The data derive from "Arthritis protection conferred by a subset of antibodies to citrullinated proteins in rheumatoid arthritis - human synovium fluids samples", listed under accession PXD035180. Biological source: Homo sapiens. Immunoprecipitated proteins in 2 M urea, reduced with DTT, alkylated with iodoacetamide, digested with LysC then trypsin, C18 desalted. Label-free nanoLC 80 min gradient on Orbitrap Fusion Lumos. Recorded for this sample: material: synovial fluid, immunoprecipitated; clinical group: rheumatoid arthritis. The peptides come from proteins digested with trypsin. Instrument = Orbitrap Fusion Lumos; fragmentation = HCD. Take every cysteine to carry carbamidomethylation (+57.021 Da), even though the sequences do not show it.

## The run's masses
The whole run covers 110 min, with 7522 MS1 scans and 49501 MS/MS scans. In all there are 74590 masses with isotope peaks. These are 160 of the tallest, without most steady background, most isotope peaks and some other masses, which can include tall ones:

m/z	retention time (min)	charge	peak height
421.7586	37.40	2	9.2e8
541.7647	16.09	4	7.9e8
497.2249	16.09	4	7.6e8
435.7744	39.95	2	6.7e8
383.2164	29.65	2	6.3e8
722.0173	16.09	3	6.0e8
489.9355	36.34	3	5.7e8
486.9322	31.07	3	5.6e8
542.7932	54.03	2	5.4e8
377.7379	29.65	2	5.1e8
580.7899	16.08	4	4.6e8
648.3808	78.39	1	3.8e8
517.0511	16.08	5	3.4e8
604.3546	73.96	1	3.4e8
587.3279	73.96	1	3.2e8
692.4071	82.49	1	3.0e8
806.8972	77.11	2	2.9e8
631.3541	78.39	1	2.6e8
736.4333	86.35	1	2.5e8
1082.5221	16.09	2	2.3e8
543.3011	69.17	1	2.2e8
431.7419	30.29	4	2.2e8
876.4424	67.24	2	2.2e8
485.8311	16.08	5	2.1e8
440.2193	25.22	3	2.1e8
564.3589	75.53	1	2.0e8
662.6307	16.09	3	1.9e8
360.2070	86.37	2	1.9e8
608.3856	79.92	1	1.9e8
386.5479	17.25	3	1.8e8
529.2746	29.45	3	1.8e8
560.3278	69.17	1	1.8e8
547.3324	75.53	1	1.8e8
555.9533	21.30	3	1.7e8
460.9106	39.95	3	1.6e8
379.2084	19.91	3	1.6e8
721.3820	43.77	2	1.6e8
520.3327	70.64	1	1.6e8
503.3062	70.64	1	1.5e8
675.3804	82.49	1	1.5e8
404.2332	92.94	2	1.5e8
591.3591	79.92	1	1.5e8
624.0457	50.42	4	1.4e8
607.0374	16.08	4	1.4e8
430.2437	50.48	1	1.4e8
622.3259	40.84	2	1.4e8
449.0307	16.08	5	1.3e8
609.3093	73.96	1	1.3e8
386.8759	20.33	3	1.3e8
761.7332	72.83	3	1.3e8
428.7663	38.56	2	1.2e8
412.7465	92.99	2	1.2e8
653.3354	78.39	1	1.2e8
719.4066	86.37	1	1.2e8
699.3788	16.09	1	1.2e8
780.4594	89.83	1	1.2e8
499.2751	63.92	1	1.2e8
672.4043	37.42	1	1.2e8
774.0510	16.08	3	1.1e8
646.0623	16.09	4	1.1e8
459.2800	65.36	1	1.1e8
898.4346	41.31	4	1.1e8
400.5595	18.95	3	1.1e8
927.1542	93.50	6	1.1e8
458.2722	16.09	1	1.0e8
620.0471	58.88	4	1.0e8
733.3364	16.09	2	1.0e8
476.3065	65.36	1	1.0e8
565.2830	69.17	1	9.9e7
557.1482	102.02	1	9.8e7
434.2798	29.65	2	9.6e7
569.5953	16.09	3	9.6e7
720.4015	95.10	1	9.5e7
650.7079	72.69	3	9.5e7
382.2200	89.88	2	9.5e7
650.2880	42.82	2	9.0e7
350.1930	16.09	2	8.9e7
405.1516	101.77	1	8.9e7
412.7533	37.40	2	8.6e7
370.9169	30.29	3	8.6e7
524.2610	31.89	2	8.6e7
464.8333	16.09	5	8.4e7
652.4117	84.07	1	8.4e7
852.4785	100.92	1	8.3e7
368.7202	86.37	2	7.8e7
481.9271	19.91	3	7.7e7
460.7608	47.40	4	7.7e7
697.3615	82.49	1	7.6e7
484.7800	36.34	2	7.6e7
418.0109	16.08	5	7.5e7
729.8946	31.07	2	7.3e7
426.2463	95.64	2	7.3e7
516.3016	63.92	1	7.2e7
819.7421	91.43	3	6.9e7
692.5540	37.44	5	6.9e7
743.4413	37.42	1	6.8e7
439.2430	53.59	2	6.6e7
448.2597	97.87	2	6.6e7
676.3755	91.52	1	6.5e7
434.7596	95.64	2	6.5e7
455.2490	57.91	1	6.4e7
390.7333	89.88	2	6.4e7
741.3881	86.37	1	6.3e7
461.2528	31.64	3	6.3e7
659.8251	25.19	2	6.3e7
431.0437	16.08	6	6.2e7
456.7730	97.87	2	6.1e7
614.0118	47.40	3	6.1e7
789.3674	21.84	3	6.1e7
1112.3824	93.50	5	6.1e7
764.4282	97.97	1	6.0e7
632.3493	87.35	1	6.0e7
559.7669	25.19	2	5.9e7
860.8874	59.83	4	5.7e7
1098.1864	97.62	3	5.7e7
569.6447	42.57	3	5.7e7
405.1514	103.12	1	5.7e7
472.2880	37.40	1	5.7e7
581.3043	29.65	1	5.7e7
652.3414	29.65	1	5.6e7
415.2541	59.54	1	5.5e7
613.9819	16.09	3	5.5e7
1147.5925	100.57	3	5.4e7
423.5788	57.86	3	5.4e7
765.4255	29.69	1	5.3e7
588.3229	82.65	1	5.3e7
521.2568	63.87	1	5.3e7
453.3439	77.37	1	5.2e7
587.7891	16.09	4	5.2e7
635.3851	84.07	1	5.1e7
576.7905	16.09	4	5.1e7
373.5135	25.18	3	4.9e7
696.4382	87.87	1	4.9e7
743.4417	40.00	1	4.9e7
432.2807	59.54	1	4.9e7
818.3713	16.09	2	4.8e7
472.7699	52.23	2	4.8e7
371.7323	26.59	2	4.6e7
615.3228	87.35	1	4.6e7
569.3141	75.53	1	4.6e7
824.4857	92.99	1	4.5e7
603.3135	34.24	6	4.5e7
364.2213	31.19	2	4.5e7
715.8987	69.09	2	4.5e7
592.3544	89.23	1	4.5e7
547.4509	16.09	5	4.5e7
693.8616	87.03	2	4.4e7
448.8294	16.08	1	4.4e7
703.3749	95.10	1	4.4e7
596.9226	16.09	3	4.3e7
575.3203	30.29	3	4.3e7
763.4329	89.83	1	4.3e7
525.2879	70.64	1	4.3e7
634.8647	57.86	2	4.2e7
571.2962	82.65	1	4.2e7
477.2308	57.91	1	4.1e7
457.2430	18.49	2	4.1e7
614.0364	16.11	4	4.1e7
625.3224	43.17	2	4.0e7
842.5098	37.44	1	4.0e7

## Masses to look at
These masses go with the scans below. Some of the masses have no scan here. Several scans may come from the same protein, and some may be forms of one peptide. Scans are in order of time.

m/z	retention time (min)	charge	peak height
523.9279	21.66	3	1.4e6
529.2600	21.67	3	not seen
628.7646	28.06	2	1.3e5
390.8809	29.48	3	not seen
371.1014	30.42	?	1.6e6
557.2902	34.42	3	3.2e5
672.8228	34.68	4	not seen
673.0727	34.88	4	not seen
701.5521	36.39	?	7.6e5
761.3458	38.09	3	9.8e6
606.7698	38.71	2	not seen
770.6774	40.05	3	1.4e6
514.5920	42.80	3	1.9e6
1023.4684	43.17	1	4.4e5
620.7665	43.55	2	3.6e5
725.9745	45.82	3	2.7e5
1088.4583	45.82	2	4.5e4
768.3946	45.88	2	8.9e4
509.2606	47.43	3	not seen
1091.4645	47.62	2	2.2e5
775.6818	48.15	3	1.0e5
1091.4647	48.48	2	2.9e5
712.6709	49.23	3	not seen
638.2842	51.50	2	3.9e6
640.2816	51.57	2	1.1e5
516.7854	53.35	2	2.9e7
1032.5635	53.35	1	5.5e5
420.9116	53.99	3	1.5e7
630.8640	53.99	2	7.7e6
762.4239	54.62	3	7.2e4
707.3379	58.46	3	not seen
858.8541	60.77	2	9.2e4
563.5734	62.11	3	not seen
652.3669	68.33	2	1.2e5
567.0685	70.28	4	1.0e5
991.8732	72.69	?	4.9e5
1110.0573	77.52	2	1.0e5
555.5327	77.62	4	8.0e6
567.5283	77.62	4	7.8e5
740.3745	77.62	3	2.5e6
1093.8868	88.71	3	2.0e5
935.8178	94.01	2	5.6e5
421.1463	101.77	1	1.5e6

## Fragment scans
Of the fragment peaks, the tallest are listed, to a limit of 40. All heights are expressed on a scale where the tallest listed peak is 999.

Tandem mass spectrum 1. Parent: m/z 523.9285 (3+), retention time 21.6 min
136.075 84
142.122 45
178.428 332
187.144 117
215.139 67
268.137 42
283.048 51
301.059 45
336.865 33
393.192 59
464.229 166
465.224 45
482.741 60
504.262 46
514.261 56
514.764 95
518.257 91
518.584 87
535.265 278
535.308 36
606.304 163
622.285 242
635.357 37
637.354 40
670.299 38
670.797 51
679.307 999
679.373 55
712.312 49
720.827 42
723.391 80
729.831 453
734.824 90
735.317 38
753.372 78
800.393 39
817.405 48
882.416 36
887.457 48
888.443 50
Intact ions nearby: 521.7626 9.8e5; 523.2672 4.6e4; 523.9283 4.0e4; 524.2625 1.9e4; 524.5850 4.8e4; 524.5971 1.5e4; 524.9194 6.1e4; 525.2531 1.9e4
Ranking:
1. KTKNSEEFAAAMSR 90%
From: Apolipoprotein B-100 (APOB, P04114)
Peak labels:
mz,ion
268.137,y5^2
393.192,y3
464.229,y4
482.741,b8^2
518.257,b9^2
535.265,y5
606.304,y6
753.372,y7
817.405,b7
882.416,y8

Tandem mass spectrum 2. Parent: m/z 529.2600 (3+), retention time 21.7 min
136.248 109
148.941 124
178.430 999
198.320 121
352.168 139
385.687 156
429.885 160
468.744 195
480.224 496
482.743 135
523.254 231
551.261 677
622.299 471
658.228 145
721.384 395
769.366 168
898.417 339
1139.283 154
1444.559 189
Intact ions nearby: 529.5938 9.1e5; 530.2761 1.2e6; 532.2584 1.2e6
Relative to scan 1, the neutral mass is about 15.99 Da heavier. Recurring here: scan 1's b8^2. Shifted by that mass: scan 1's y4 to 480.224, y5 to 551.261, y6 to 622.299, y7 to 769.366, y8 to 898.417.
Ranking:
1. KTKNSEEFAAAM[Oxidation]SR 90%
From: Apolipoprotein B-100 (APOB, P04114)
Peak labels:
mz,ion
480.224,y4
482.743,b8^2
523.254,precursor-H2O^3
551.261,y5
622.299,y6
769.366,y7
898.417,y8

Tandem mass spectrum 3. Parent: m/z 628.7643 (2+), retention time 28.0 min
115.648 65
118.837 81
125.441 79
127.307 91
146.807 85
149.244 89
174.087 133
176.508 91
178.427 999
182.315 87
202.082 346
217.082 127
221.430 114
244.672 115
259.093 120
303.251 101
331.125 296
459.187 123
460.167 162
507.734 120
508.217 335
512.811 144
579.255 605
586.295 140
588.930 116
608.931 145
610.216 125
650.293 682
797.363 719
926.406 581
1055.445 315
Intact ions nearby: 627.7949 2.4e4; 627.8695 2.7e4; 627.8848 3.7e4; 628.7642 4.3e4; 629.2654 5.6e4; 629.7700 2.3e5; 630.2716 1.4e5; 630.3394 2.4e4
Ranking:
1. NSEEFAAAM[Oxidation]S[Formyl]R 85%
From: Apolipoprotein B-100 (APOB, P04114)
Peak labels:
mz,ion
174.087,a2
202.082,b2
217.082,int(SE)
259.093,int(EE)
331.125,b3
460.167,b4
508.217,y4
579.255,y5
586.295,y6-CH4SO
650.293,y6
797.363,y7
926.406,y8
1055.445,y9

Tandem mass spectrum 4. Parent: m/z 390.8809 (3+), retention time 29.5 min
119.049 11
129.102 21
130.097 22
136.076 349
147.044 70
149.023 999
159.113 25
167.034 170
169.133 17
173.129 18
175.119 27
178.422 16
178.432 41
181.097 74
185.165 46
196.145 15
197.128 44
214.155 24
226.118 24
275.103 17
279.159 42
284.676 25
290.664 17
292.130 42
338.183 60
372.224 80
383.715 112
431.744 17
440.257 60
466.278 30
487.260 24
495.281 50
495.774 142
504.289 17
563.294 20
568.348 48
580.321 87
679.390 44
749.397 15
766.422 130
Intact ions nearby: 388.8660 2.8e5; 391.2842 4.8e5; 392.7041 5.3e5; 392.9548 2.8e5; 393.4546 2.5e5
Ranking:
1. YQISVNKYR 99%
From: Fibrinogen beta chain (FGB, P02675)
Peak labels:
mz,ion
136.076,imm. Y
175.119,y1
275.103,b2-NH3
290.664,y4^2
292.130,b2
338.183,y2
383.715,y6^2
431.744,y7-NH3^2
440.257,y7^2
466.278,y3
495.281,y8-H2O^2
495.774,y8-NH3^2
504.289,y8^2
563.294,y4-NH3
580.321,y4
679.390,y5
749.397,y6-NH3
766.422,y6

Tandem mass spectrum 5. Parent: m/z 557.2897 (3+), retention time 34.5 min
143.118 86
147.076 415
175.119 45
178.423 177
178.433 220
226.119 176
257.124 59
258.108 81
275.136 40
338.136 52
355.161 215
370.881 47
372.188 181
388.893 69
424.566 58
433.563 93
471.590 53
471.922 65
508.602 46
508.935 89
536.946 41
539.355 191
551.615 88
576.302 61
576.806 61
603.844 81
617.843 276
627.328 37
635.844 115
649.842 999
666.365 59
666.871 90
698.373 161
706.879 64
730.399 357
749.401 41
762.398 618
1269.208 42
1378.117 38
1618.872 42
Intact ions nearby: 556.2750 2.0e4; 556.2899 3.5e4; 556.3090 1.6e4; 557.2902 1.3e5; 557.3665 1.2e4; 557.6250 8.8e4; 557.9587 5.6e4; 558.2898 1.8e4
Ranking:
1. KM[Oxidation]SM[Oxidation]KIRPFFPQQ 90%
From: Fibrinogen beta chain (FGB, P02675)
Peak labels:
mz,ion
147.076,y1
226.119,int(PQ)
257.124,y2-H2O
258.108,y2-NH3
275.136,y2
355.161,y3-NH3
372.188,y3
551.615,precursor-NH3^3
649.842,b10^2
698.373,b11^2
762.398,b12^2

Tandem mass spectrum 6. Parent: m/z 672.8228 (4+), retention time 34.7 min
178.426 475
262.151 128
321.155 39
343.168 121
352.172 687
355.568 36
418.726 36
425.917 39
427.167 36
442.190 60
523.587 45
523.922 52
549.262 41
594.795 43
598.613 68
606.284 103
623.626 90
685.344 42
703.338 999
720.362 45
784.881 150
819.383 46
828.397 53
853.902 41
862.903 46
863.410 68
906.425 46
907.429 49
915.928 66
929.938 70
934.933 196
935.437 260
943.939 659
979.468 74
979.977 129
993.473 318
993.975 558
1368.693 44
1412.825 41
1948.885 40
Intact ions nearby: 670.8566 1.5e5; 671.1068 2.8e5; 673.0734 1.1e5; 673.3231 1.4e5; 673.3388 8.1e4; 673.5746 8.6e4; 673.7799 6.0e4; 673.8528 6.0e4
Ranking:
1. HLRKYTYNYEAESSSGVPGTADSR 90%
From: Apolipoprotein B-100 (APOB, P04114)
Peak labels:
mz,ion
262.151,y2
343.168,y7-H2O^2
352.172,y7^2
523.587,b12^3
523.922,b12^3 isotope
549.262,y5
606.284,y6
703.338,y7
720.362,b11^2
784.881,b12^2
819.383,b13-H2O^2
828.397,b13^2
862.903,b14-H2O^2
863.410,b14-H2O^2 isotope
906.425,b15-H2O^2
934.933,b16-H2O^2
935.437,b16-H2O^2 isotope
943.939,b16^2
993.473,b17^2
993.975,b17^2 isotope

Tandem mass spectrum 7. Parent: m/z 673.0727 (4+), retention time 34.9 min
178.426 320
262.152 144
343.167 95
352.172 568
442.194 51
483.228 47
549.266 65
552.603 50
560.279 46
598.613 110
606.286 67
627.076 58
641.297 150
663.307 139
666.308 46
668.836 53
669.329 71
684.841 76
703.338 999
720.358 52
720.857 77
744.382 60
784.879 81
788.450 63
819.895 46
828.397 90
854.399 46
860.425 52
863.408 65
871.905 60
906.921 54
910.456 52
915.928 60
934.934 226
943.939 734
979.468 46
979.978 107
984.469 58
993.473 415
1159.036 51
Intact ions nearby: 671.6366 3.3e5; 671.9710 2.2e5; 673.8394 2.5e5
Ranking:
1. HLRKYTYNYEAESSSGVPGTADSR as its M+1 isotope 90%
From: Apolipoprotein B-100 (APOB, P04114)
Peak labels:
mz,ion
262.152,y2
343.167,y7-H2O^2
352.172,y7^2
442.194,int(PGTAD)
549.266,y5
552.603,b13^3
606.286,y6
684.841,b10^2
703.338,y7
720.358,b11^2
720.857,b11^2 isotope
784.879,b12^2
828.397,b13^2
871.905,b14^2
906.921,b15-NH3^2
934.934,b16-H2O^2
943.939,b16^2
984.469,b17-H2O^2
993.473,b17^2

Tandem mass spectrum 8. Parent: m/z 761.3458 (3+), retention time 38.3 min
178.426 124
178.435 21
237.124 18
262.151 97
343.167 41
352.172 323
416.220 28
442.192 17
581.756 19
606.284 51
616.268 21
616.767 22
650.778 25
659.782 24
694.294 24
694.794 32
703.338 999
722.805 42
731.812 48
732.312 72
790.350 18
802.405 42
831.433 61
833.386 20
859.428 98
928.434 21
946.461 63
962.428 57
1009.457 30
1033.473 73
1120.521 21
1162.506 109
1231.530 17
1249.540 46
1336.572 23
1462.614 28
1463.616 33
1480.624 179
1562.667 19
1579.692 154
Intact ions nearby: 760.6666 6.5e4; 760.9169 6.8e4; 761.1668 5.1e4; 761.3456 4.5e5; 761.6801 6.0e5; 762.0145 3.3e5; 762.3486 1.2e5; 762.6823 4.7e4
Relative to scan 6, the neutral mass is about 406.25 Da lighter. Recurring here: scan 6's y2, y6, y7 and y7^2. Shifted by that mass, divided by the ion's charge: that scan's b12^2 to 581.756 (b9^2 here), b17^2 to 790.350 (b14^2 here).
Ranking:
1. KYTYNYEAESSSGVPGTADSR 99%
From: Apolipoprotein B-100 (APOB, P04114)
Peak labels:
mz,ion
262.151,y2
343.167,y7-H2O^2
352.172,y7^2
442.192,int(PGTAD)
581.756,b9^2
606.284,y6
616.268,b10-H2O^2
616.767,b10-H2O^2 isotope
659.782,b11-H2O^2
703.338,y7
731.812,b13-H2O^2
732.312,b13-H2O^2 isotope
790.350,b14^2
802.405,y8
833.386,b6
859.428,y9
946.461,y10
962.428,b7
1033.473,b8
1120.521,y12
1162.506,b9
1231.530,b10-H2O
1249.540,b10
1336.572,b11
1462.614,b13-H2O
1463.616,b13-H2O isotope
1480.624,b13
1562.667,b14-NH3
1579.692,b14

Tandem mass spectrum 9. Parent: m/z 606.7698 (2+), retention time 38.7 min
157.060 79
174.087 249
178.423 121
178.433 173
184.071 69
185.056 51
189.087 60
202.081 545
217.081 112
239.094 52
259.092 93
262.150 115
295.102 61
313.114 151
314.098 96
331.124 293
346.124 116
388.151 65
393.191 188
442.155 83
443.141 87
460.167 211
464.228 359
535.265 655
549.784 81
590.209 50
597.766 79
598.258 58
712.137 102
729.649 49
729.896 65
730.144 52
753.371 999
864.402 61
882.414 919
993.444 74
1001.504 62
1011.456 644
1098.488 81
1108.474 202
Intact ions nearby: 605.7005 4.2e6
Compared with scan 1, this peptide measures about 357.24 Da lighter. Recurring here: that scan's y3, y4, y5, y7 and y8. Moved by the same mass: that scan's b7 to 460.167 (b4 here).
Ranking:
1. NSEEFAAAMSR 99%
From: Apolipoprotein B-100 (APOB, P04114)
Peak labels:
mz,ion
174.087,a2
184.071,b2-H2O
185.056,b2-NH3
189.087,int(SE-CO)
202.081,b2
217.081,int(SE)
259.092,int(EE)
262.150,y2
313.114,b3-H2O
314.098,b3-NH3
331.124,b3
346.124,int(SEE)
393.191,y3
442.155,b4-H2O
443.141,b4-NH3
460.167,b4
464.228,y4
535.265,y5
590.209,b5-NH3
597.766,precursor-H2O^2
598.258,precursor-NH3^2
753.371,y7
864.402,y8-H2O
882.414,y8
993.444,y9-H2O
1011.456,y9
1098.488,y10

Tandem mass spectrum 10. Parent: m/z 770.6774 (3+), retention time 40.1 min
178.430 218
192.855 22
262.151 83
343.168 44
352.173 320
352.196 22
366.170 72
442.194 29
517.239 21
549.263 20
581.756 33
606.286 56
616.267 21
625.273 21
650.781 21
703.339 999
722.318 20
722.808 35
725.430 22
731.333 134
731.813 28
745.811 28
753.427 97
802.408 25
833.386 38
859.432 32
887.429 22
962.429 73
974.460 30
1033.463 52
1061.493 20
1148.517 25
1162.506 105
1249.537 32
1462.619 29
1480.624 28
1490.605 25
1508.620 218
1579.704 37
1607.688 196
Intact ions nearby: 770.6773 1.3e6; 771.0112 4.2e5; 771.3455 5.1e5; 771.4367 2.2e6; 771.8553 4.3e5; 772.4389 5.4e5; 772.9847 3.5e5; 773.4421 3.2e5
Against scan 8, the neutral mass is about 27.99 Da heavier. The peaks in common include that scan's b9^2, b10, y2, y6, y7, y7^2, y8 and y9. Moved by the same mass: that scan's b13 to 1508.620, b14 to 1607.688, y10 to 974.460, y12 to 1148.517.
Ranking:
1. KYTYNYEAESSS[Formyl]GVPGTADSR 80%
2. KYTYNYEAESS[Formyl]SGVPGTADSR 5%
Localization is not certain.
From: Apolipoprotein B-100 (APOB, P04114)
Peak labels for the first candidate:
mz,ion
262.151,y2
343.168,y7-H2O^2
352.173,y7^2
442.194,int(PGTAD)
517.239,b8^2
549.263,y5
581.756,b9^2
606.286,y6
616.267,b10-H2O^2
625.273,b10^2
703.339,y7
745.811,b13-H2O^2
802.408,y8
833.386,b6
859.432,y9
962.429,b7
974.460,y10
1033.463,b8
1061.493,y11
1148.517,y12
1162.506,b9
1249.537,b10
1480.624,a13
1490.605,b13-H2O
1508.620,b13
1579.704,a14
1607.688,b14

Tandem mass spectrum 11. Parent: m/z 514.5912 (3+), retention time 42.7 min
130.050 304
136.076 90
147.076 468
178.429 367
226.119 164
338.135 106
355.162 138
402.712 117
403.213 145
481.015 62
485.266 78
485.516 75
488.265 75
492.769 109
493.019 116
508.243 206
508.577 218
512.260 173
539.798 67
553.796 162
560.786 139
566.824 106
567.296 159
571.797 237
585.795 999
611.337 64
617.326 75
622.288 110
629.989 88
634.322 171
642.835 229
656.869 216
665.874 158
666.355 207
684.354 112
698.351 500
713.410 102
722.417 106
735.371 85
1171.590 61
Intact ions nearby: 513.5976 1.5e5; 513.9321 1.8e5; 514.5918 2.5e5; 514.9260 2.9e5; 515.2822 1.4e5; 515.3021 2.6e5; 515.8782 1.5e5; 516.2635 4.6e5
Compared with scan 5, this peptide measures about 128.10 Da lighter. Shared peaks include that scan's y1. Moved by the same mass, divided by the ion's charge: scan 5's b10^2 to 585.795 (b9^2 here), b11^2 to 634.322 (b10^2 here), b12^2 to 698.351 (b11^2 here).
Ranking:
1. M[Oxidation]SM[Oxidation]KIRPFFPQQ 90%
From: Fibrinogen beta chain (FGB, P02675)
Peak labels:
mz,ion
130.050,y1-NH3
147.076,y1
355.162,y3-NH3
512.260,b8^2
585.795,b9^2
634.322,b10^2
698.351,b11^2

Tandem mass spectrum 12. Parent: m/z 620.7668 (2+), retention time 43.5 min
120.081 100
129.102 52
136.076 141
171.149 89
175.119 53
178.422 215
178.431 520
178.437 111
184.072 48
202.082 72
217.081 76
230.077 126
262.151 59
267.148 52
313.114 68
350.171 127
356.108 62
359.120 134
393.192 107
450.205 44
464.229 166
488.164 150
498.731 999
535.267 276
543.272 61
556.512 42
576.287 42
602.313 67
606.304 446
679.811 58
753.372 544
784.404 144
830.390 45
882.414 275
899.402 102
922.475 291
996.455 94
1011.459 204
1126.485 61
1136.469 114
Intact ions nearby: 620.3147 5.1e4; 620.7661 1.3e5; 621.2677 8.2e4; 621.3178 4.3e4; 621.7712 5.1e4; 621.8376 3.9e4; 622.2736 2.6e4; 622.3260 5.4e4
Against scan 9, the neutral mass is about 27.99 Da heavier. Recurring here: scan 9's y2, y3, y4, y5, y7, y8 and y9. Moved by the same mass: that scan's b2 to 230.077, b3 to 359.120, b4 to 488.164, y10 to 1126.485.
Ranking:
1. NS[Formyl]EEFAAAMSR 75%
2. [Formyl]-NSEEFAAAMSR 15%
Localization is not certain.
From: Apolipoprotein B-100 (APOB, P04114)
Peak labels for the first candidate:
mz,ion
120.081,imm. F
175.119,y1
202.082,a2
230.077,b2
262.151,y2
359.120,b3
393.192,y3
464.229,y4
488.164,b4
535.267,y5
606.304,y6
753.372,y7
882.414,y8
1011.459,y9
1126.485,y10

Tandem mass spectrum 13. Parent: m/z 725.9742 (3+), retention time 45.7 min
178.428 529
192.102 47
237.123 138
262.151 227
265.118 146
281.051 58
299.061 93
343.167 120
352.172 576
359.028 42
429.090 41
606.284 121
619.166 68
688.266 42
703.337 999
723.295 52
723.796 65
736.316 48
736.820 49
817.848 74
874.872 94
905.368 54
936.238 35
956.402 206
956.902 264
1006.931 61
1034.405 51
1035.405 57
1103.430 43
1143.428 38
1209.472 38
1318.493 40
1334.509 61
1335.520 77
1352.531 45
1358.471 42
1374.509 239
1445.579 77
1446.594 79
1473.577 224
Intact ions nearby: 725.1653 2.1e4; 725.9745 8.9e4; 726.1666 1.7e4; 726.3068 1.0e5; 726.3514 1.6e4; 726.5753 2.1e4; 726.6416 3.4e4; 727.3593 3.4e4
Against scan 8, the neutral mass is about 106.11 Da lighter. The peaks in common include that scan's y2, y6, y7 and y7^2. Shifted by that mass: scan 8's b10 to 1143.428 (b9 here), b13 to 1374.509 (b12 here), b14 to 1473.577 (b13 here).
Ranking:
1. YTYNYEAESSSGVPGTADSR plus a sodium ion in place of a proton (+21.982 Da), site not determined 90%
From: Apolipoprotein B-100 (APOB, P04114)
Peak labels:
mz,ion
237.123,a2
262.151,y2
265.118,b2
343.167,y7-H2O^2
352.172,y7^2
606.284,y6
688.266,b5-NH3
703.337,y7
736.316,y15^2
736.820,y15^2 isotope
817.848,y16^2
874.872,y17^2
905.368,b7
956.402,y18^2
956.902,y18^2 isotope
1006.931,y19^2
1143.428,b9
1374.509,b12
1445.579,a13
1446.594,a13 isotope
1473.577,b13

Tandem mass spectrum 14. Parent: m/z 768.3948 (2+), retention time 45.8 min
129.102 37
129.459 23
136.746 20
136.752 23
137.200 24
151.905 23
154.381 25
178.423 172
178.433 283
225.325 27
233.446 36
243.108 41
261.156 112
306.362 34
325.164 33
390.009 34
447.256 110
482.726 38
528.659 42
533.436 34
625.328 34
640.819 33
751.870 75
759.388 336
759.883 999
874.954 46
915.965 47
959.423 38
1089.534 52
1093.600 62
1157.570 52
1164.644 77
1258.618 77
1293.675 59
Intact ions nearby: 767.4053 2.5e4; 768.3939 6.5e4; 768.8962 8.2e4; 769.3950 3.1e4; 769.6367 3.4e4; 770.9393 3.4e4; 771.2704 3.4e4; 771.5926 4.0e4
Ranking:
1. QNEANKYQISVNK 85%
From: Fibrinogen beta chain (FGB, P02675)
Peak labels:
mz,ion
129.102,y1-H2O
243.108,b2
261.156,y2
447.256,y4
759.388,precursor-H2O^2
759.883,precursor-NH3^2
959.423,b8-NH3
1089.534,b9
1093.600,y9
1164.644,y10
1293.675,y11

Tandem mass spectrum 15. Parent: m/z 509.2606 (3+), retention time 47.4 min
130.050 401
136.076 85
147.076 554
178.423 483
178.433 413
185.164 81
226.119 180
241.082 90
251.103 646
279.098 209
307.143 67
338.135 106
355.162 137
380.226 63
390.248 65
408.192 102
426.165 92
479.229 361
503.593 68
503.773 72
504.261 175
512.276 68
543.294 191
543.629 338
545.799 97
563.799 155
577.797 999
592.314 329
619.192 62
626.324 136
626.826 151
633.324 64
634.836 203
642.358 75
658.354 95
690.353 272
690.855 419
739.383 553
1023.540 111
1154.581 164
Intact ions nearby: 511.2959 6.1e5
Against scan 11, this peptide measures about 15.99 Da lighter. Shared peaks include that scan's y1. Moved by the same mass, divided by the ion's charge: scan 11's b8^2 to 504.261, b9^2 to 577.797, b10^2 to 626.324, b11^2 to 690.353.
Ranking:
1. MSM[Oxidation]KIRPFFPQQ 55%
2. M[Oxidation]SMKIRPFFPQQ 35%
Localization is not certain.
From: Fibrinogen beta chain (FGB, P02675)
Peak labels for the first candidate:
mz,ion
130.050,y1-NH3
147.076,y1
355.162,y3-NH3
504.261,b8^2
543.294,b5-CH4SO
577.797,b9^2
626.324,b10^2
626.826,b10^2 isotope
690.353,b11^2
690.855,b11^2 isotope
1154.581,b9
Another precursor seems to contribute: DYFIATCK [z=2] - b2 279.098, y2 307.143, y3 408.192, b3 426.165, y4 479.229, y5 592.314, y6 739.383

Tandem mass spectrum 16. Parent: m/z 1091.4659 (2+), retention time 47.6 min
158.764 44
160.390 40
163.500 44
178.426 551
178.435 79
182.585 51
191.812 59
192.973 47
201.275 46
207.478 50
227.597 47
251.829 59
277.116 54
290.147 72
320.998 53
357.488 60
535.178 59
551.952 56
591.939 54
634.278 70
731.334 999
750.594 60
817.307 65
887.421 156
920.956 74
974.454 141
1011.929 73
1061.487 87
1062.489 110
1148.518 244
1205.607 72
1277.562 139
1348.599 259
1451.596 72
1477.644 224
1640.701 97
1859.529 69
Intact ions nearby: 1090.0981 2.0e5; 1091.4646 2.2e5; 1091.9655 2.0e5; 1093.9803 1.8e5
Ranking:
1. YTYNYEAESSSGVPGTADS[Formyl]R 85%
From: Apolipoprotein B-100 (APOB, P04114)
Peak labels:
mz,ion
290.147,y2
634.278,y6
731.334,y7
817.307,b6-NH3
887.421,y9
974.454,y10
1061.487,y11
1062.489,y11 isotope
1148.518,y12
1277.562,y13
1348.599,y14
1451.596,b13
1477.644,y15
1640.701,y16

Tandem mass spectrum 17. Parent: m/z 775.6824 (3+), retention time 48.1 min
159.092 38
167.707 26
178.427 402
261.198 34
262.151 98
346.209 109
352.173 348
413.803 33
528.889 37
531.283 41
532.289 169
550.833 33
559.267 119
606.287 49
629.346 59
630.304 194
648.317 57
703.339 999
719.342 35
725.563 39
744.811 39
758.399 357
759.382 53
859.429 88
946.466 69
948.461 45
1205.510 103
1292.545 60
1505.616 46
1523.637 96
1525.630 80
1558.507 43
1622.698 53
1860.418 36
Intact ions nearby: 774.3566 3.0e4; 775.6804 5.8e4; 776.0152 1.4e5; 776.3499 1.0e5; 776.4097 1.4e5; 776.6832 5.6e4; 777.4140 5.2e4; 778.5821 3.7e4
Ranking: no reliable match

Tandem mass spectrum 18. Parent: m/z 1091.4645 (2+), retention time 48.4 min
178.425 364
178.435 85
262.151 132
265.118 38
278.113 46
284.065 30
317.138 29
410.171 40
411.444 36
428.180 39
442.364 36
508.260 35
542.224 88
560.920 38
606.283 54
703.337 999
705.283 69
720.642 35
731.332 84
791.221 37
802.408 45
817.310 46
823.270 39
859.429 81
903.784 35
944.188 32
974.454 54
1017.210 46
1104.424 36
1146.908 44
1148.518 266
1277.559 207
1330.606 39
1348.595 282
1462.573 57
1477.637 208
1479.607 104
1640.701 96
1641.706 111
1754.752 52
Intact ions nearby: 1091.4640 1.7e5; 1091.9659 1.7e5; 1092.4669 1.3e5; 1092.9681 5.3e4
The same precursor as scan 16. A modification may sit on another residue here, which would move the fragments between the two sites. Shared peaks include scan 16's y10, y12, y13, y14, y15 and y16.
Ranking:
1. YTYNYEAESSS[Formyl]GVPGTADSR 85%
From: Apolipoprotein B-100 (APOB, P04114)
Peak labels:
mz,ion
262.151,y2
265.118,b2
278.113,int(YN)
410.171,b3-H2O
428.180,b3
542.224,b4
606.283,y6
703.337,y7
705.283,b5
802.408,y8
817.310,b6-NH3
859.429,y9
974.454,y10
1104.424,b9-NH3
1148.518,y12
1277.559,y13
1348.595,y14
1462.573,b13-NH3
1477.637,y15
1640.701,y16
1641.706,y16 isotope
1754.752,y17

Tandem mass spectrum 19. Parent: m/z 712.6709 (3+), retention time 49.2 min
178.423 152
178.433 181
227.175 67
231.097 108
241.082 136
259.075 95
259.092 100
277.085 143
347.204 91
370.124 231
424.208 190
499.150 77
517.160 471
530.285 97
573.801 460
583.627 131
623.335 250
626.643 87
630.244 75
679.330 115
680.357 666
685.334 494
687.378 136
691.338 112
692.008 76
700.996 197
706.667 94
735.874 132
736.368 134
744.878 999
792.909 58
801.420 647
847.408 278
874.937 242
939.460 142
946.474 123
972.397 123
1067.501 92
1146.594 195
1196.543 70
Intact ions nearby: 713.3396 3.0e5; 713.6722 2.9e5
Ranking:
1. EEEM[Oxidation]LENVSLVCPKDATR 99%
From: Apolipoprotein B-100 (APOB, P04114)
Peak labels:
mz,ion
231.097,a2
241.082,b2-H2O
259.075,int(EM[Oxidation]-H2O)
259.092,b2
277.085,int(EM[Oxidation])
347.204,y3
370.124,b3-H2O
424.208,y7^2
517.160,b4-H2O
530.285,y9^2
573.801,y10^2
583.627,y15^3
623.335,y11^2
626.643,y16^3
630.244,b5-H2O
680.357,y12^2
687.378,y6
691.338,precursor-CH4SO^3
706.667,precursor-H2O^3
735.874,y13-H2O^2
736.368,y13-NH3^2
744.878,y13^2
792.909,y14-NH3^2
801.420,y14^2
847.408,y7
874.937,y15^2
939.460,y16^2
946.474,y8
972.397,b8-H2O
1146.594,y10

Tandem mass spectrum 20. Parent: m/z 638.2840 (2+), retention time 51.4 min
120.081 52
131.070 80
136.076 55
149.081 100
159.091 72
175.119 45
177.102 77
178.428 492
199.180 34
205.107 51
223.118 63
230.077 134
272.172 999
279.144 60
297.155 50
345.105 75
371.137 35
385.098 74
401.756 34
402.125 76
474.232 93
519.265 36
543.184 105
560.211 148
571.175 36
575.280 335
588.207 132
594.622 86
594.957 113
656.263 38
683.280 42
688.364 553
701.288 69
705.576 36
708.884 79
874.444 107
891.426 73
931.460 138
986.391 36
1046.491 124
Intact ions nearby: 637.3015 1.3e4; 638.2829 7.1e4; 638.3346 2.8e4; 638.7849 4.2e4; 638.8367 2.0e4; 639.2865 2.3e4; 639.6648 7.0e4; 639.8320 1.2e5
Ranking:
1. DNDGWLTSDPR 99%
From: Fibrinogen beta chain (FGB, P02675)
Peak labels:
mz,ion
159.091,imm. W
175.119,y1
230.077,b2
272.172,y2
345.105,b3
385.098,b4-NH3
402.125,b4
474.232,y4
560.211,a5
571.175,b5-NH3
575.280,y5
588.207,b5
683.280,b6-H2O
688.364,y6
701.288,b6
874.444,y7
931.460,y8
986.391,b9-H2O
1046.491,y9

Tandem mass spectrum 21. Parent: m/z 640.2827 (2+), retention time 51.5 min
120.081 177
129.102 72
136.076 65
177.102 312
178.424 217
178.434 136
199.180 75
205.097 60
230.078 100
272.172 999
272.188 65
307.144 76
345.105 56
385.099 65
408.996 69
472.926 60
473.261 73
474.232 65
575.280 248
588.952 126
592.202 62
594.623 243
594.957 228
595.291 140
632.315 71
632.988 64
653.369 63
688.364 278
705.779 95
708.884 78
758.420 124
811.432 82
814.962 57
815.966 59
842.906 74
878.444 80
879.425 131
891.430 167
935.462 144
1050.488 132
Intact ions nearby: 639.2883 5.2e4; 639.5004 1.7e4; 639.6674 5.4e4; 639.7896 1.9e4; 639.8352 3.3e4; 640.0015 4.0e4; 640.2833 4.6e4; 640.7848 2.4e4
Compared with scan 20, this peptide measures about 4.00 Da heavier. Shared peaks include that scan's b2, b3, y2, y4, y5 and y6. Shifted by that mass: scan 20's b5 to 592.202, y7 to 878.444, y8 to 935.462, y9 to 1050.488.
Ranking:
1. DNDGW[Trp->Kynurenin]LTSDPR 90%
From: Fibrinogen beta chain (FGB, P02675)
Peak labels:
mz,ion
230.078,b2
272.172,y2
345.105,b3
385.099,b4-NH3
474.232,y4
575.280,y5
592.202,b5
688.364,y6
878.444,y7
935.462,y8
1050.488,y9

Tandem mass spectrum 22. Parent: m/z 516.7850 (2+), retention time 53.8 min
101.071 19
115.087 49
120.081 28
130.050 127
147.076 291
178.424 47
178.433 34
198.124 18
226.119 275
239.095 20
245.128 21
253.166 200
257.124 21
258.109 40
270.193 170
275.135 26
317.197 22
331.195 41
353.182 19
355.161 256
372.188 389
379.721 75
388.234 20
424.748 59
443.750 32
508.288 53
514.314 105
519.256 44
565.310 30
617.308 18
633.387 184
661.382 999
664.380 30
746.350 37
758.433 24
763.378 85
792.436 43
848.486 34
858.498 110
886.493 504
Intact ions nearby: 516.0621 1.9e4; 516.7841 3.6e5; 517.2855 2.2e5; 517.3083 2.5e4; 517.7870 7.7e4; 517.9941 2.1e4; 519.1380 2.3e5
Against scan 11, the neutral mass is about 509.20 Da lighter. The peaks in common include scan 11's y1. Moved by the same mass, divided by the ion's charge: scan 11's b9^2 to 331.195 (b5^2 here), b10^2 to 379.721 (b6^2 here), b11^2 to 443.750 (b7^2 here).
Ranking:
1. IRPFFPQQ 99%
From: Fibrinogen beta chain (FGB, P02675)
Peak labels:
mz,ion
101.071,imm. Q
120.081,imm. F
130.050,y1-NH3
147.076,y1
198.124,int(PQ-CO)
226.119,int(PQ)
245.128,int(PF)
253.166,b2-NH3
257.124,y2-H2O
258.109,y2-NH3
270.193,b2
275.135,y2
331.195,b5^2
355.161,y3-NH3
372.188,y3
379.721,b6^2
443.750,b7^2
514.314,b4
519.256,y4
617.308,int(PFFPQ)
633.387,a5
661.382,b5
746.350,y6-NH3
758.433,b6
763.378,y6
858.498,a7
886.493,b7

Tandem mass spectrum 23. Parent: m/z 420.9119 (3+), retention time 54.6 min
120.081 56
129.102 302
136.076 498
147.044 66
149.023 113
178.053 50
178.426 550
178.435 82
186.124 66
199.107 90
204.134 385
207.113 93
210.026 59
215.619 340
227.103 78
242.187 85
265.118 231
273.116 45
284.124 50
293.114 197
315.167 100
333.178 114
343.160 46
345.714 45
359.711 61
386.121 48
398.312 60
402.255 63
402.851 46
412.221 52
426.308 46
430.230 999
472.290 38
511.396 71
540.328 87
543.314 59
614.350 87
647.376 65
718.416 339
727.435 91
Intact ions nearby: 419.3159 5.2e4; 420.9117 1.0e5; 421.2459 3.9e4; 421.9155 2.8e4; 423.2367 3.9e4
Ranking:
1. YELKLAIPEGK 99%
From: Apolipoprotein B-100 (APOB, P04114)
Peak labels:
mz,ion
129.102,y1-H2O
136.076,imm. Y
186.124,y2-H2O
199.107,int(PE-CO)
204.134,y2
215.619,y4^2
227.103,int(PE)
242.187,int(LK)
265.118,a2
284.124,int(PEG)
293.114,b2
315.167,y3-H2O
333.178,y3
359.711,b6^2
412.221,y4-H2O
426.308,int(LKLA)
430.230,y4
540.328,y10-H2O^2
543.314,y5
614.350,y6
647.376,b5
718.416,b6
727.435,y7

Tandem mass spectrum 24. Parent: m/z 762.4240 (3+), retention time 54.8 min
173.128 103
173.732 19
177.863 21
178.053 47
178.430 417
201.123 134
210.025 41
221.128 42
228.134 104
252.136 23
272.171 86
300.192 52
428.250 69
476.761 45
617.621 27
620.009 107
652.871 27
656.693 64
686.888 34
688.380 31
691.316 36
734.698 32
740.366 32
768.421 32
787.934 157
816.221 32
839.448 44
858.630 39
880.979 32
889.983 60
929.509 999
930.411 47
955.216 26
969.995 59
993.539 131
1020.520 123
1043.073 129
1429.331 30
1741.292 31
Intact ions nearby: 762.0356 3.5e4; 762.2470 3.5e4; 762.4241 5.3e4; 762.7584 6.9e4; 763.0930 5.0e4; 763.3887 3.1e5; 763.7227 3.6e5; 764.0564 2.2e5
Ranking:
1. TVVQPSVGAAAGPVVPPCPGRIR 90%
From: Alpha-2-HS-glycoprotein (AHSG, P02765)
Peak labels:
mz,ion
173.128,a2
201.123,b2
228.134,int(VQ)
300.192,b3
428.250,b4
476.761,y8^2
652.871,y12^2
688.380,y13^2
768.421,b8
787.934,y16^2
880.979,y18^2
929.509,y19^2
993.539,y20^2
1043.073,y21^2

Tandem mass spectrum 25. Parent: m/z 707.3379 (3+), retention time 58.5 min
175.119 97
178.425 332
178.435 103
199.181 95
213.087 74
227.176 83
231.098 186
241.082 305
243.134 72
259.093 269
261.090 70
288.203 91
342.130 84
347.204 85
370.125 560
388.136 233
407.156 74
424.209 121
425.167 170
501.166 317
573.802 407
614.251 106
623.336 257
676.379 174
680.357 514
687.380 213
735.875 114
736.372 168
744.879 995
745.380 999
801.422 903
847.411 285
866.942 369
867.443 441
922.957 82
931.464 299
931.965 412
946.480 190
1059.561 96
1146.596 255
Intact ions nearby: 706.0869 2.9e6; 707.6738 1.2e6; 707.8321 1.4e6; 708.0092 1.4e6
Against scan 19, the neutral mass is about 16.00 Da lighter. Recurring here: that scan's y7^2, y8, y10, y10^2, y11^2, y12^2, y13^2 and y14^2. Moved by the same mass, divided by the ion's charge: scan 19's y15^2 to 866.942, y16^2 to 931.464.
Ranking:
1. EEEMLENVSLVCPKDATR 99%
From: Apolipoprotein B-100 (APOB, P04114)
Peak labels:
mz,ion
175.119,y1
231.098,a2
241.082,b2-H2O
243.134,int(LE)
259.093,b2
261.090,int(EM)
347.204,y3
370.125,b3-H2O
388.136,b3
424.209,y7^2
501.166,b4-H2O
573.802,y10^2
614.251,b5-H2O
623.336,y11^2
680.357,y12^2
687.380,y6
735.875,y13-H2O^2
736.372,y13-NH3^2
744.879,y13^2
745.380,y13^2 isotope
801.422,y14^2
847.411,y7
866.942,y15^2
867.443,y15^2 isotope
922.957,y16-NH3^2
931.464,y16^2
931.965,y16^2 isotope
946.480,y8
1059.561,y9
1146.596,y10

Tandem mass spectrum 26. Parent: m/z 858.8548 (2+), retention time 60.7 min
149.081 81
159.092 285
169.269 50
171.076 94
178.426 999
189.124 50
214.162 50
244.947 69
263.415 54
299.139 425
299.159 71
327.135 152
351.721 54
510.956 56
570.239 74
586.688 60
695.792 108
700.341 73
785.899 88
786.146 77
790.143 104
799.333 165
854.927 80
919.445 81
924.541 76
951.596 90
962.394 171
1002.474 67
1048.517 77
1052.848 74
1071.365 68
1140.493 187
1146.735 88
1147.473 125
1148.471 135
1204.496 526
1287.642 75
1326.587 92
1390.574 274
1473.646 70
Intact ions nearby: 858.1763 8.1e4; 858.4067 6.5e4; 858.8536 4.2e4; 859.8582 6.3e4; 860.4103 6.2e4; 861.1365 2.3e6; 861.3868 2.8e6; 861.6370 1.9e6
Ranking:
1. YYWGGQYTW[Dioxidation]DM[Oxidation]AK 35%
From: Fibrinogen beta chain (FGB, P02675), if the peptide is right
Peak labels:
mz,ion
159.092,imm. W
299.139,a2
327.135,b2
570.239,b4
695.792,y11^2
799.333,y6
962.394,y7
1140.493,y10-CH4SO
1147.473,y9
1148.471,y9 isotope
1204.496,y10
1326.587,y11-CH4SO
1390.574,y11

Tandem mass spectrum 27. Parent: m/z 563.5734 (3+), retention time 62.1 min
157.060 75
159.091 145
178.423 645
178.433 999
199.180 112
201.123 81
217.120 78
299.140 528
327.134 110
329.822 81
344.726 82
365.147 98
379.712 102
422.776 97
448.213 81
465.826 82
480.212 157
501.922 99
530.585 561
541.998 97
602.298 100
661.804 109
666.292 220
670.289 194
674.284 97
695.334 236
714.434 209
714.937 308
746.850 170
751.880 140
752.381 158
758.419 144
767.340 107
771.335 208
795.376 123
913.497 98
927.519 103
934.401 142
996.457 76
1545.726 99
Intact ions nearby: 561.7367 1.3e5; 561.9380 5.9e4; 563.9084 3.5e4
Ranking:
1. YYWGGQYTW[Trp->Kynurenin]DM[Oxidation]AK 40%
From: Fibrinogen beta chain (FGB, P02675), if the peptide is right
Peak labels:
mz,ion
159.091,imm. W
201.123,y2-NH3
299.140,a2
327.134,b2
480.212,y4
670.289,y5
771.335,y6
934.401,y7

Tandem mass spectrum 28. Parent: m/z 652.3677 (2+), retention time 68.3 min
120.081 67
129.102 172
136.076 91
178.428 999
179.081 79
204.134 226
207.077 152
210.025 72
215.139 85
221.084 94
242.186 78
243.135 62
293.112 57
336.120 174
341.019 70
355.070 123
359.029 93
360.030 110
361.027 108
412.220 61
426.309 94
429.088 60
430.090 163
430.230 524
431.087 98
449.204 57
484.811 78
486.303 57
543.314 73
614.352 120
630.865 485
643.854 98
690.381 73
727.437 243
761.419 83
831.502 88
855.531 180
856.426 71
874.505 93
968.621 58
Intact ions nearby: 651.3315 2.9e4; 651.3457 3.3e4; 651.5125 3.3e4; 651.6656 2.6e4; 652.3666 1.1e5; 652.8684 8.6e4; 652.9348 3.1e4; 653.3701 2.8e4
Compared with scan 23, this peptide measures about 43.01 Da heavier. The peaks in common include scan 23's y2, y4, y5, y6 and y7. Moved by the same mass: scan 23's b2 to 336.120, b5 to 690.381, b6 to 761.419.
Ranking:
1. [Carbamyl]-YELKLAIPEGK 85%
From: Apolipoprotein B-100 (APOB, P04114)
Peak labels:
mz,ion
129.102,y1-H2O
136.076,imm. Y
179.081,a1
204.134,y2
207.077,b1
215.139,int(EL-CO)
242.186,int(LK)
243.135,int(EL)
336.120,b2
412.220,y4-H2O
426.309,int(LKLA)
430.230,y4
449.204,b3
484.811,y9^2
543.314,y5
614.352,y6
643.854,precursor-NH3^2
690.381,b5
727.437,y7
761.419,b6
855.531,y8
874.505,b7
968.621,y9

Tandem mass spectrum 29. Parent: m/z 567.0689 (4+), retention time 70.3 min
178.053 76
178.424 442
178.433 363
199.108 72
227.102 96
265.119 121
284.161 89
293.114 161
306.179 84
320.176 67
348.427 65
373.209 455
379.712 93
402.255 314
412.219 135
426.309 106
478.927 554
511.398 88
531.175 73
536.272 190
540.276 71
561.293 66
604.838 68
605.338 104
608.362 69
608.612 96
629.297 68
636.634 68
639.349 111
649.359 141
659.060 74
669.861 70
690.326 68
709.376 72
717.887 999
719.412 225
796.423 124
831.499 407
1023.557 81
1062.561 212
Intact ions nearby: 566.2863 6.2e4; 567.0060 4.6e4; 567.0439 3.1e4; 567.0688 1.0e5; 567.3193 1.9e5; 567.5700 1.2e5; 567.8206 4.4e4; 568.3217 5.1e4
Ranking:
1. YELKLAIPEGKQVFLYPEK 90%
From: Apolipoprotein B-100 (APOB, P04114)
Peak labels:
mz,ion
199.108,int(PE-CO)
227.102,int(PE)
265.119,a2
293.114,b2
373.209,y3
412.219,int(PEGK)
426.309,int(LKLA)
478.927,y12^3
536.272,y4
540.276,int(PEGKQ)
604.838,y10^2
639.349,int(PEGKQV)
649.359,y5
709.376,y12-NH3^2
717.887,y12^2
796.423,y6
831.499,b7
1023.557,y8

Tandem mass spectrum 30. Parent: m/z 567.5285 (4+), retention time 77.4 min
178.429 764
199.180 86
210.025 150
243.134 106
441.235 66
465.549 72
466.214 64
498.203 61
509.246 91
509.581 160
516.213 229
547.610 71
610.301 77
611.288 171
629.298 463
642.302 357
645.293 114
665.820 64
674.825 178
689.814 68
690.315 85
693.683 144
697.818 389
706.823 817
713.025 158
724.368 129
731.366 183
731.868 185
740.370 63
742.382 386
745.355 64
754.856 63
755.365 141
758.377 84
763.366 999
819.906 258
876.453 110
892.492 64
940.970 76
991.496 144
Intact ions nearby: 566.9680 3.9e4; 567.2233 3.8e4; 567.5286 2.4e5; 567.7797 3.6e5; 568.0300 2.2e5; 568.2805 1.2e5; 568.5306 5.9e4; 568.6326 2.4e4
Ranking:
1. MGPTELLIEM[Oxidation]EDW[Dioxidation]KGDKVK 80%
From: Fibrinogen beta chain (FGB, P02675), if the peptide is right
Peak labels:
mz,ion
243.134,int(EL)
441.235,int(PTEL)
498.203,b5-H2O
509.246,y12^3
509.581,y12^3 isotope
516.213,b5
610.301,y10-CH4SO^2
611.288,b6-H2O
629.298,b6
642.302,y10^2
674.825,y11-CH4SO^2
693.683,y17^3
697.818,y11-H2O^2
706.823,y11^2
724.368,b7-H2O
731.366,y12-CH4SO^2
731.868,y12-CH4SO^2 isotope
742.382,b7
754.856,y12-NH3^2
763.366,y12^2
819.906,y13^2
876.453,y14^2
892.492,y7
940.970,y15^2
991.496,y16^2

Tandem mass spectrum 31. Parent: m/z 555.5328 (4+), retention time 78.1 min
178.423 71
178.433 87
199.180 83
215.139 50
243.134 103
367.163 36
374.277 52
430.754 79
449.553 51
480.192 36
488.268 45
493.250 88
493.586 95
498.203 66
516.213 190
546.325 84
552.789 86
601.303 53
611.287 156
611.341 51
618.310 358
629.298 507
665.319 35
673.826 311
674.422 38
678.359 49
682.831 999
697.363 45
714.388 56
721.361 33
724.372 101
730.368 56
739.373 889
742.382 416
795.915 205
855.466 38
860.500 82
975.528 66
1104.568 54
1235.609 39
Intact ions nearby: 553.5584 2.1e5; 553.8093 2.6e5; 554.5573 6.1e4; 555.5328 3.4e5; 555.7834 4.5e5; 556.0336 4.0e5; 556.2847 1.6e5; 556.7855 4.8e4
Ranking:
1. MGPTELLIEMEDWKGDKVK 99%
From: Fibrinogen beta chain (FGB, P02675)
Peak labels:
mz,ion
215.139,int(EL-CO)
243.134,int(EL)
374.277,y3
430.754,y7^2
488.268,y8^2
493.250,y12^3
493.586,y12^3 isotope
498.203,b5-H2O
516.213,b5
546.325,y5
552.789,y9^2
601.303,a6
611.287,b6-H2O
618.310,y10^2
629.298,b6
673.826,y11-H2O^2
674.422,y6
682.831,y11^2
714.388,a7
724.372,b7-H2O
730.368,y12-H2O^2
739.373,y12^2
742.382,b7
795.915,y13^2
855.466,b8
860.500,y7
975.528,y8
1104.568,y9
1235.609,y10

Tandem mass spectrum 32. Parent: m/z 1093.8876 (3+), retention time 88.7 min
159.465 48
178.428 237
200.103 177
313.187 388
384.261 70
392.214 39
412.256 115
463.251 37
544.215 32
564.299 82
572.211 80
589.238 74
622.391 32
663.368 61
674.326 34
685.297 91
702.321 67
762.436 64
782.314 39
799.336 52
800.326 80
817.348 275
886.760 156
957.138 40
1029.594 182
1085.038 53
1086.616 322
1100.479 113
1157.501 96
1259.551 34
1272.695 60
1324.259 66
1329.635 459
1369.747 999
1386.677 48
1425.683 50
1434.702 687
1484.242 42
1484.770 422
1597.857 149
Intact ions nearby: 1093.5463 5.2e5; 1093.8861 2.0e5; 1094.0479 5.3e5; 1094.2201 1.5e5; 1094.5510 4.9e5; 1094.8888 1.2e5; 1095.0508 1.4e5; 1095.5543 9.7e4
Ranking:
1. AQLVPLPPSTYVEFTVSGTDCVAKEATEAAK 60%
From: Alpha-2-HS-glycoprotein (AHSG, P02765), if the peptide is right
Peak labels:
mz,ion
200.103,b2
313.187,b3
384.261,a4
412.256,b4
622.391,b6
1329.635,y25^2
1434.702,y27^2
1484.242,y28^2

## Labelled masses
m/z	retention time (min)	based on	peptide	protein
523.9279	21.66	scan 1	KTKNSEEFAAAMSR	APOB
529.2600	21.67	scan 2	KTKNSEEFAAAM[Oxidation]SR	APOB
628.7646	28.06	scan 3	NSEEFAAAM[Oxidation]S[Formyl]R	APOB
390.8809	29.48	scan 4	YQISVNKYR	FGB
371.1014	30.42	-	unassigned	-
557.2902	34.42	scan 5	KM[Oxidation]SM[Oxidation]KIRPFFPQQ	FGB
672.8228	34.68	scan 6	HLRKYTYNYEAESSSGVPGTADSR	APOB
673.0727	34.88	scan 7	HLRKYTYNYEAESSSGVPGTADSR as its M+1 isotope	APOB
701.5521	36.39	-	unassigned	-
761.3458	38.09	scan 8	KYTYNYEAESSSGVPGTADSR	APOB
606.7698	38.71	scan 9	NSEEFAAAMSR	APOB
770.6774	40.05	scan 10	KYTYNYEAESSS[Formyl]GVPGTADSR (site uncertain)	APOB
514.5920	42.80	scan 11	M[Oxidation]SM[Oxidation]KIRPFFPQQ	FGB
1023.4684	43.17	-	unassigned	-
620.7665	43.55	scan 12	NS[Formyl]EEFAAAMSR (site uncertain)	APOB
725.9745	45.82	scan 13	YTYNYEAESSSGVPGTADSR with a sodium ion in place of a proton (+21.982 Da); the site is not settled	APOB
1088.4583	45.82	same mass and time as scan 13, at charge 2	YTYNYEAESSSGVPGTADSR, carrying a sodium ion in place of a proton (+21.982 Da) at an undetermined site	APOB
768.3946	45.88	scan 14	QNEANKYQISVNK	FGB
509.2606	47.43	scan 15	MSM[Oxidation]KIRPFFPQQ (site uncertain)	FGB
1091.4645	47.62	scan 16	YTYNYEAESSSGVPGTADS[Formyl]R	APOB
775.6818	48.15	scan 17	unassigned	-
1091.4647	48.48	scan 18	YTYNYEAESSS[Formyl]GVPGTADSR	APOB
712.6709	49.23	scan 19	EEEM[Oxidation]LENVSLVCPKDATR	APOB
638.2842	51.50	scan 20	DNDGWLTSDPR	FGB
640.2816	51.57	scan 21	DNDGW[Trp->Kynurenin]LTSDPR	FGB
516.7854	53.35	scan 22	IRPFFPQQ	FGB
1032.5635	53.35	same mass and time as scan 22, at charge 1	IRPFFPQQ	FGB
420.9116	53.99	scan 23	YELKLAIPEGK	APOB
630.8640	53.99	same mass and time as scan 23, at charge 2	YELKLAIPEGK	APOB
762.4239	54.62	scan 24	TVVQPSVGAAAGPVVPPCPGRIR	AHSG
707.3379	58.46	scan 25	EEEMLENVSLVCPKDATR	APOB
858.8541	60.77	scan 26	YYWGGQYTW[Dioxidation]DM[Oxidation]AK (only a guess)	FGB, if the peptide is right
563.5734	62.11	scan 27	YYWGGQYTW[Trp->Kynurenin]DM[Oxidation]AK (only a guess)	FGB, if the peptide is right
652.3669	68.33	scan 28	[Carbamyl]-YELKLAIPEGK	APOB
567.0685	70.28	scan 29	YELKLAIPEGKQVFLYPEK	APOB
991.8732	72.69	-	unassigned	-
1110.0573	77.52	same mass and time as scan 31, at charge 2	MGPTELLIEMEDWKGDKVK	FGB
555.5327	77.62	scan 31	MGPTELLIEMEDWKGDKVK	FGB
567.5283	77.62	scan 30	MGPTELLIEM[Oxidation]EDW[Dioxidation]KGDKVK (uncertain)	FGB, if the peptide is right
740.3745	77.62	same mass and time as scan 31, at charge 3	MGPTELLIEMEDWKGDKVK	FGB
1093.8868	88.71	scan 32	AQLVPLPPSTYVEFTVSGTDCVAKEATEAAK (uncertain)	AHSG, if the peptide is right
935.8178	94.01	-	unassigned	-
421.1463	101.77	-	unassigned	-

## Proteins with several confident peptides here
- Scans 1, 2, 3, 6, 7, 8, 9, 10, 12, 13, 16, 18, 19, 23, 25, 28 and 29: 8 peptides of Apolipoprotein B-100 (APOB, P04114). These scans cover residues 28-45, 48-71 and 115-147 of its 4563 residues.
- Scans 4, 5, 11, 14, 15, 20, 21, 22 and 31: 7 peptides of Fibrinogen beta chain (FGB, P02675). These scans cover residues 335-353, 362-376, 411-421 and 479-491 of its 491 residues. Scans 26, 27 and 30 may belong here too.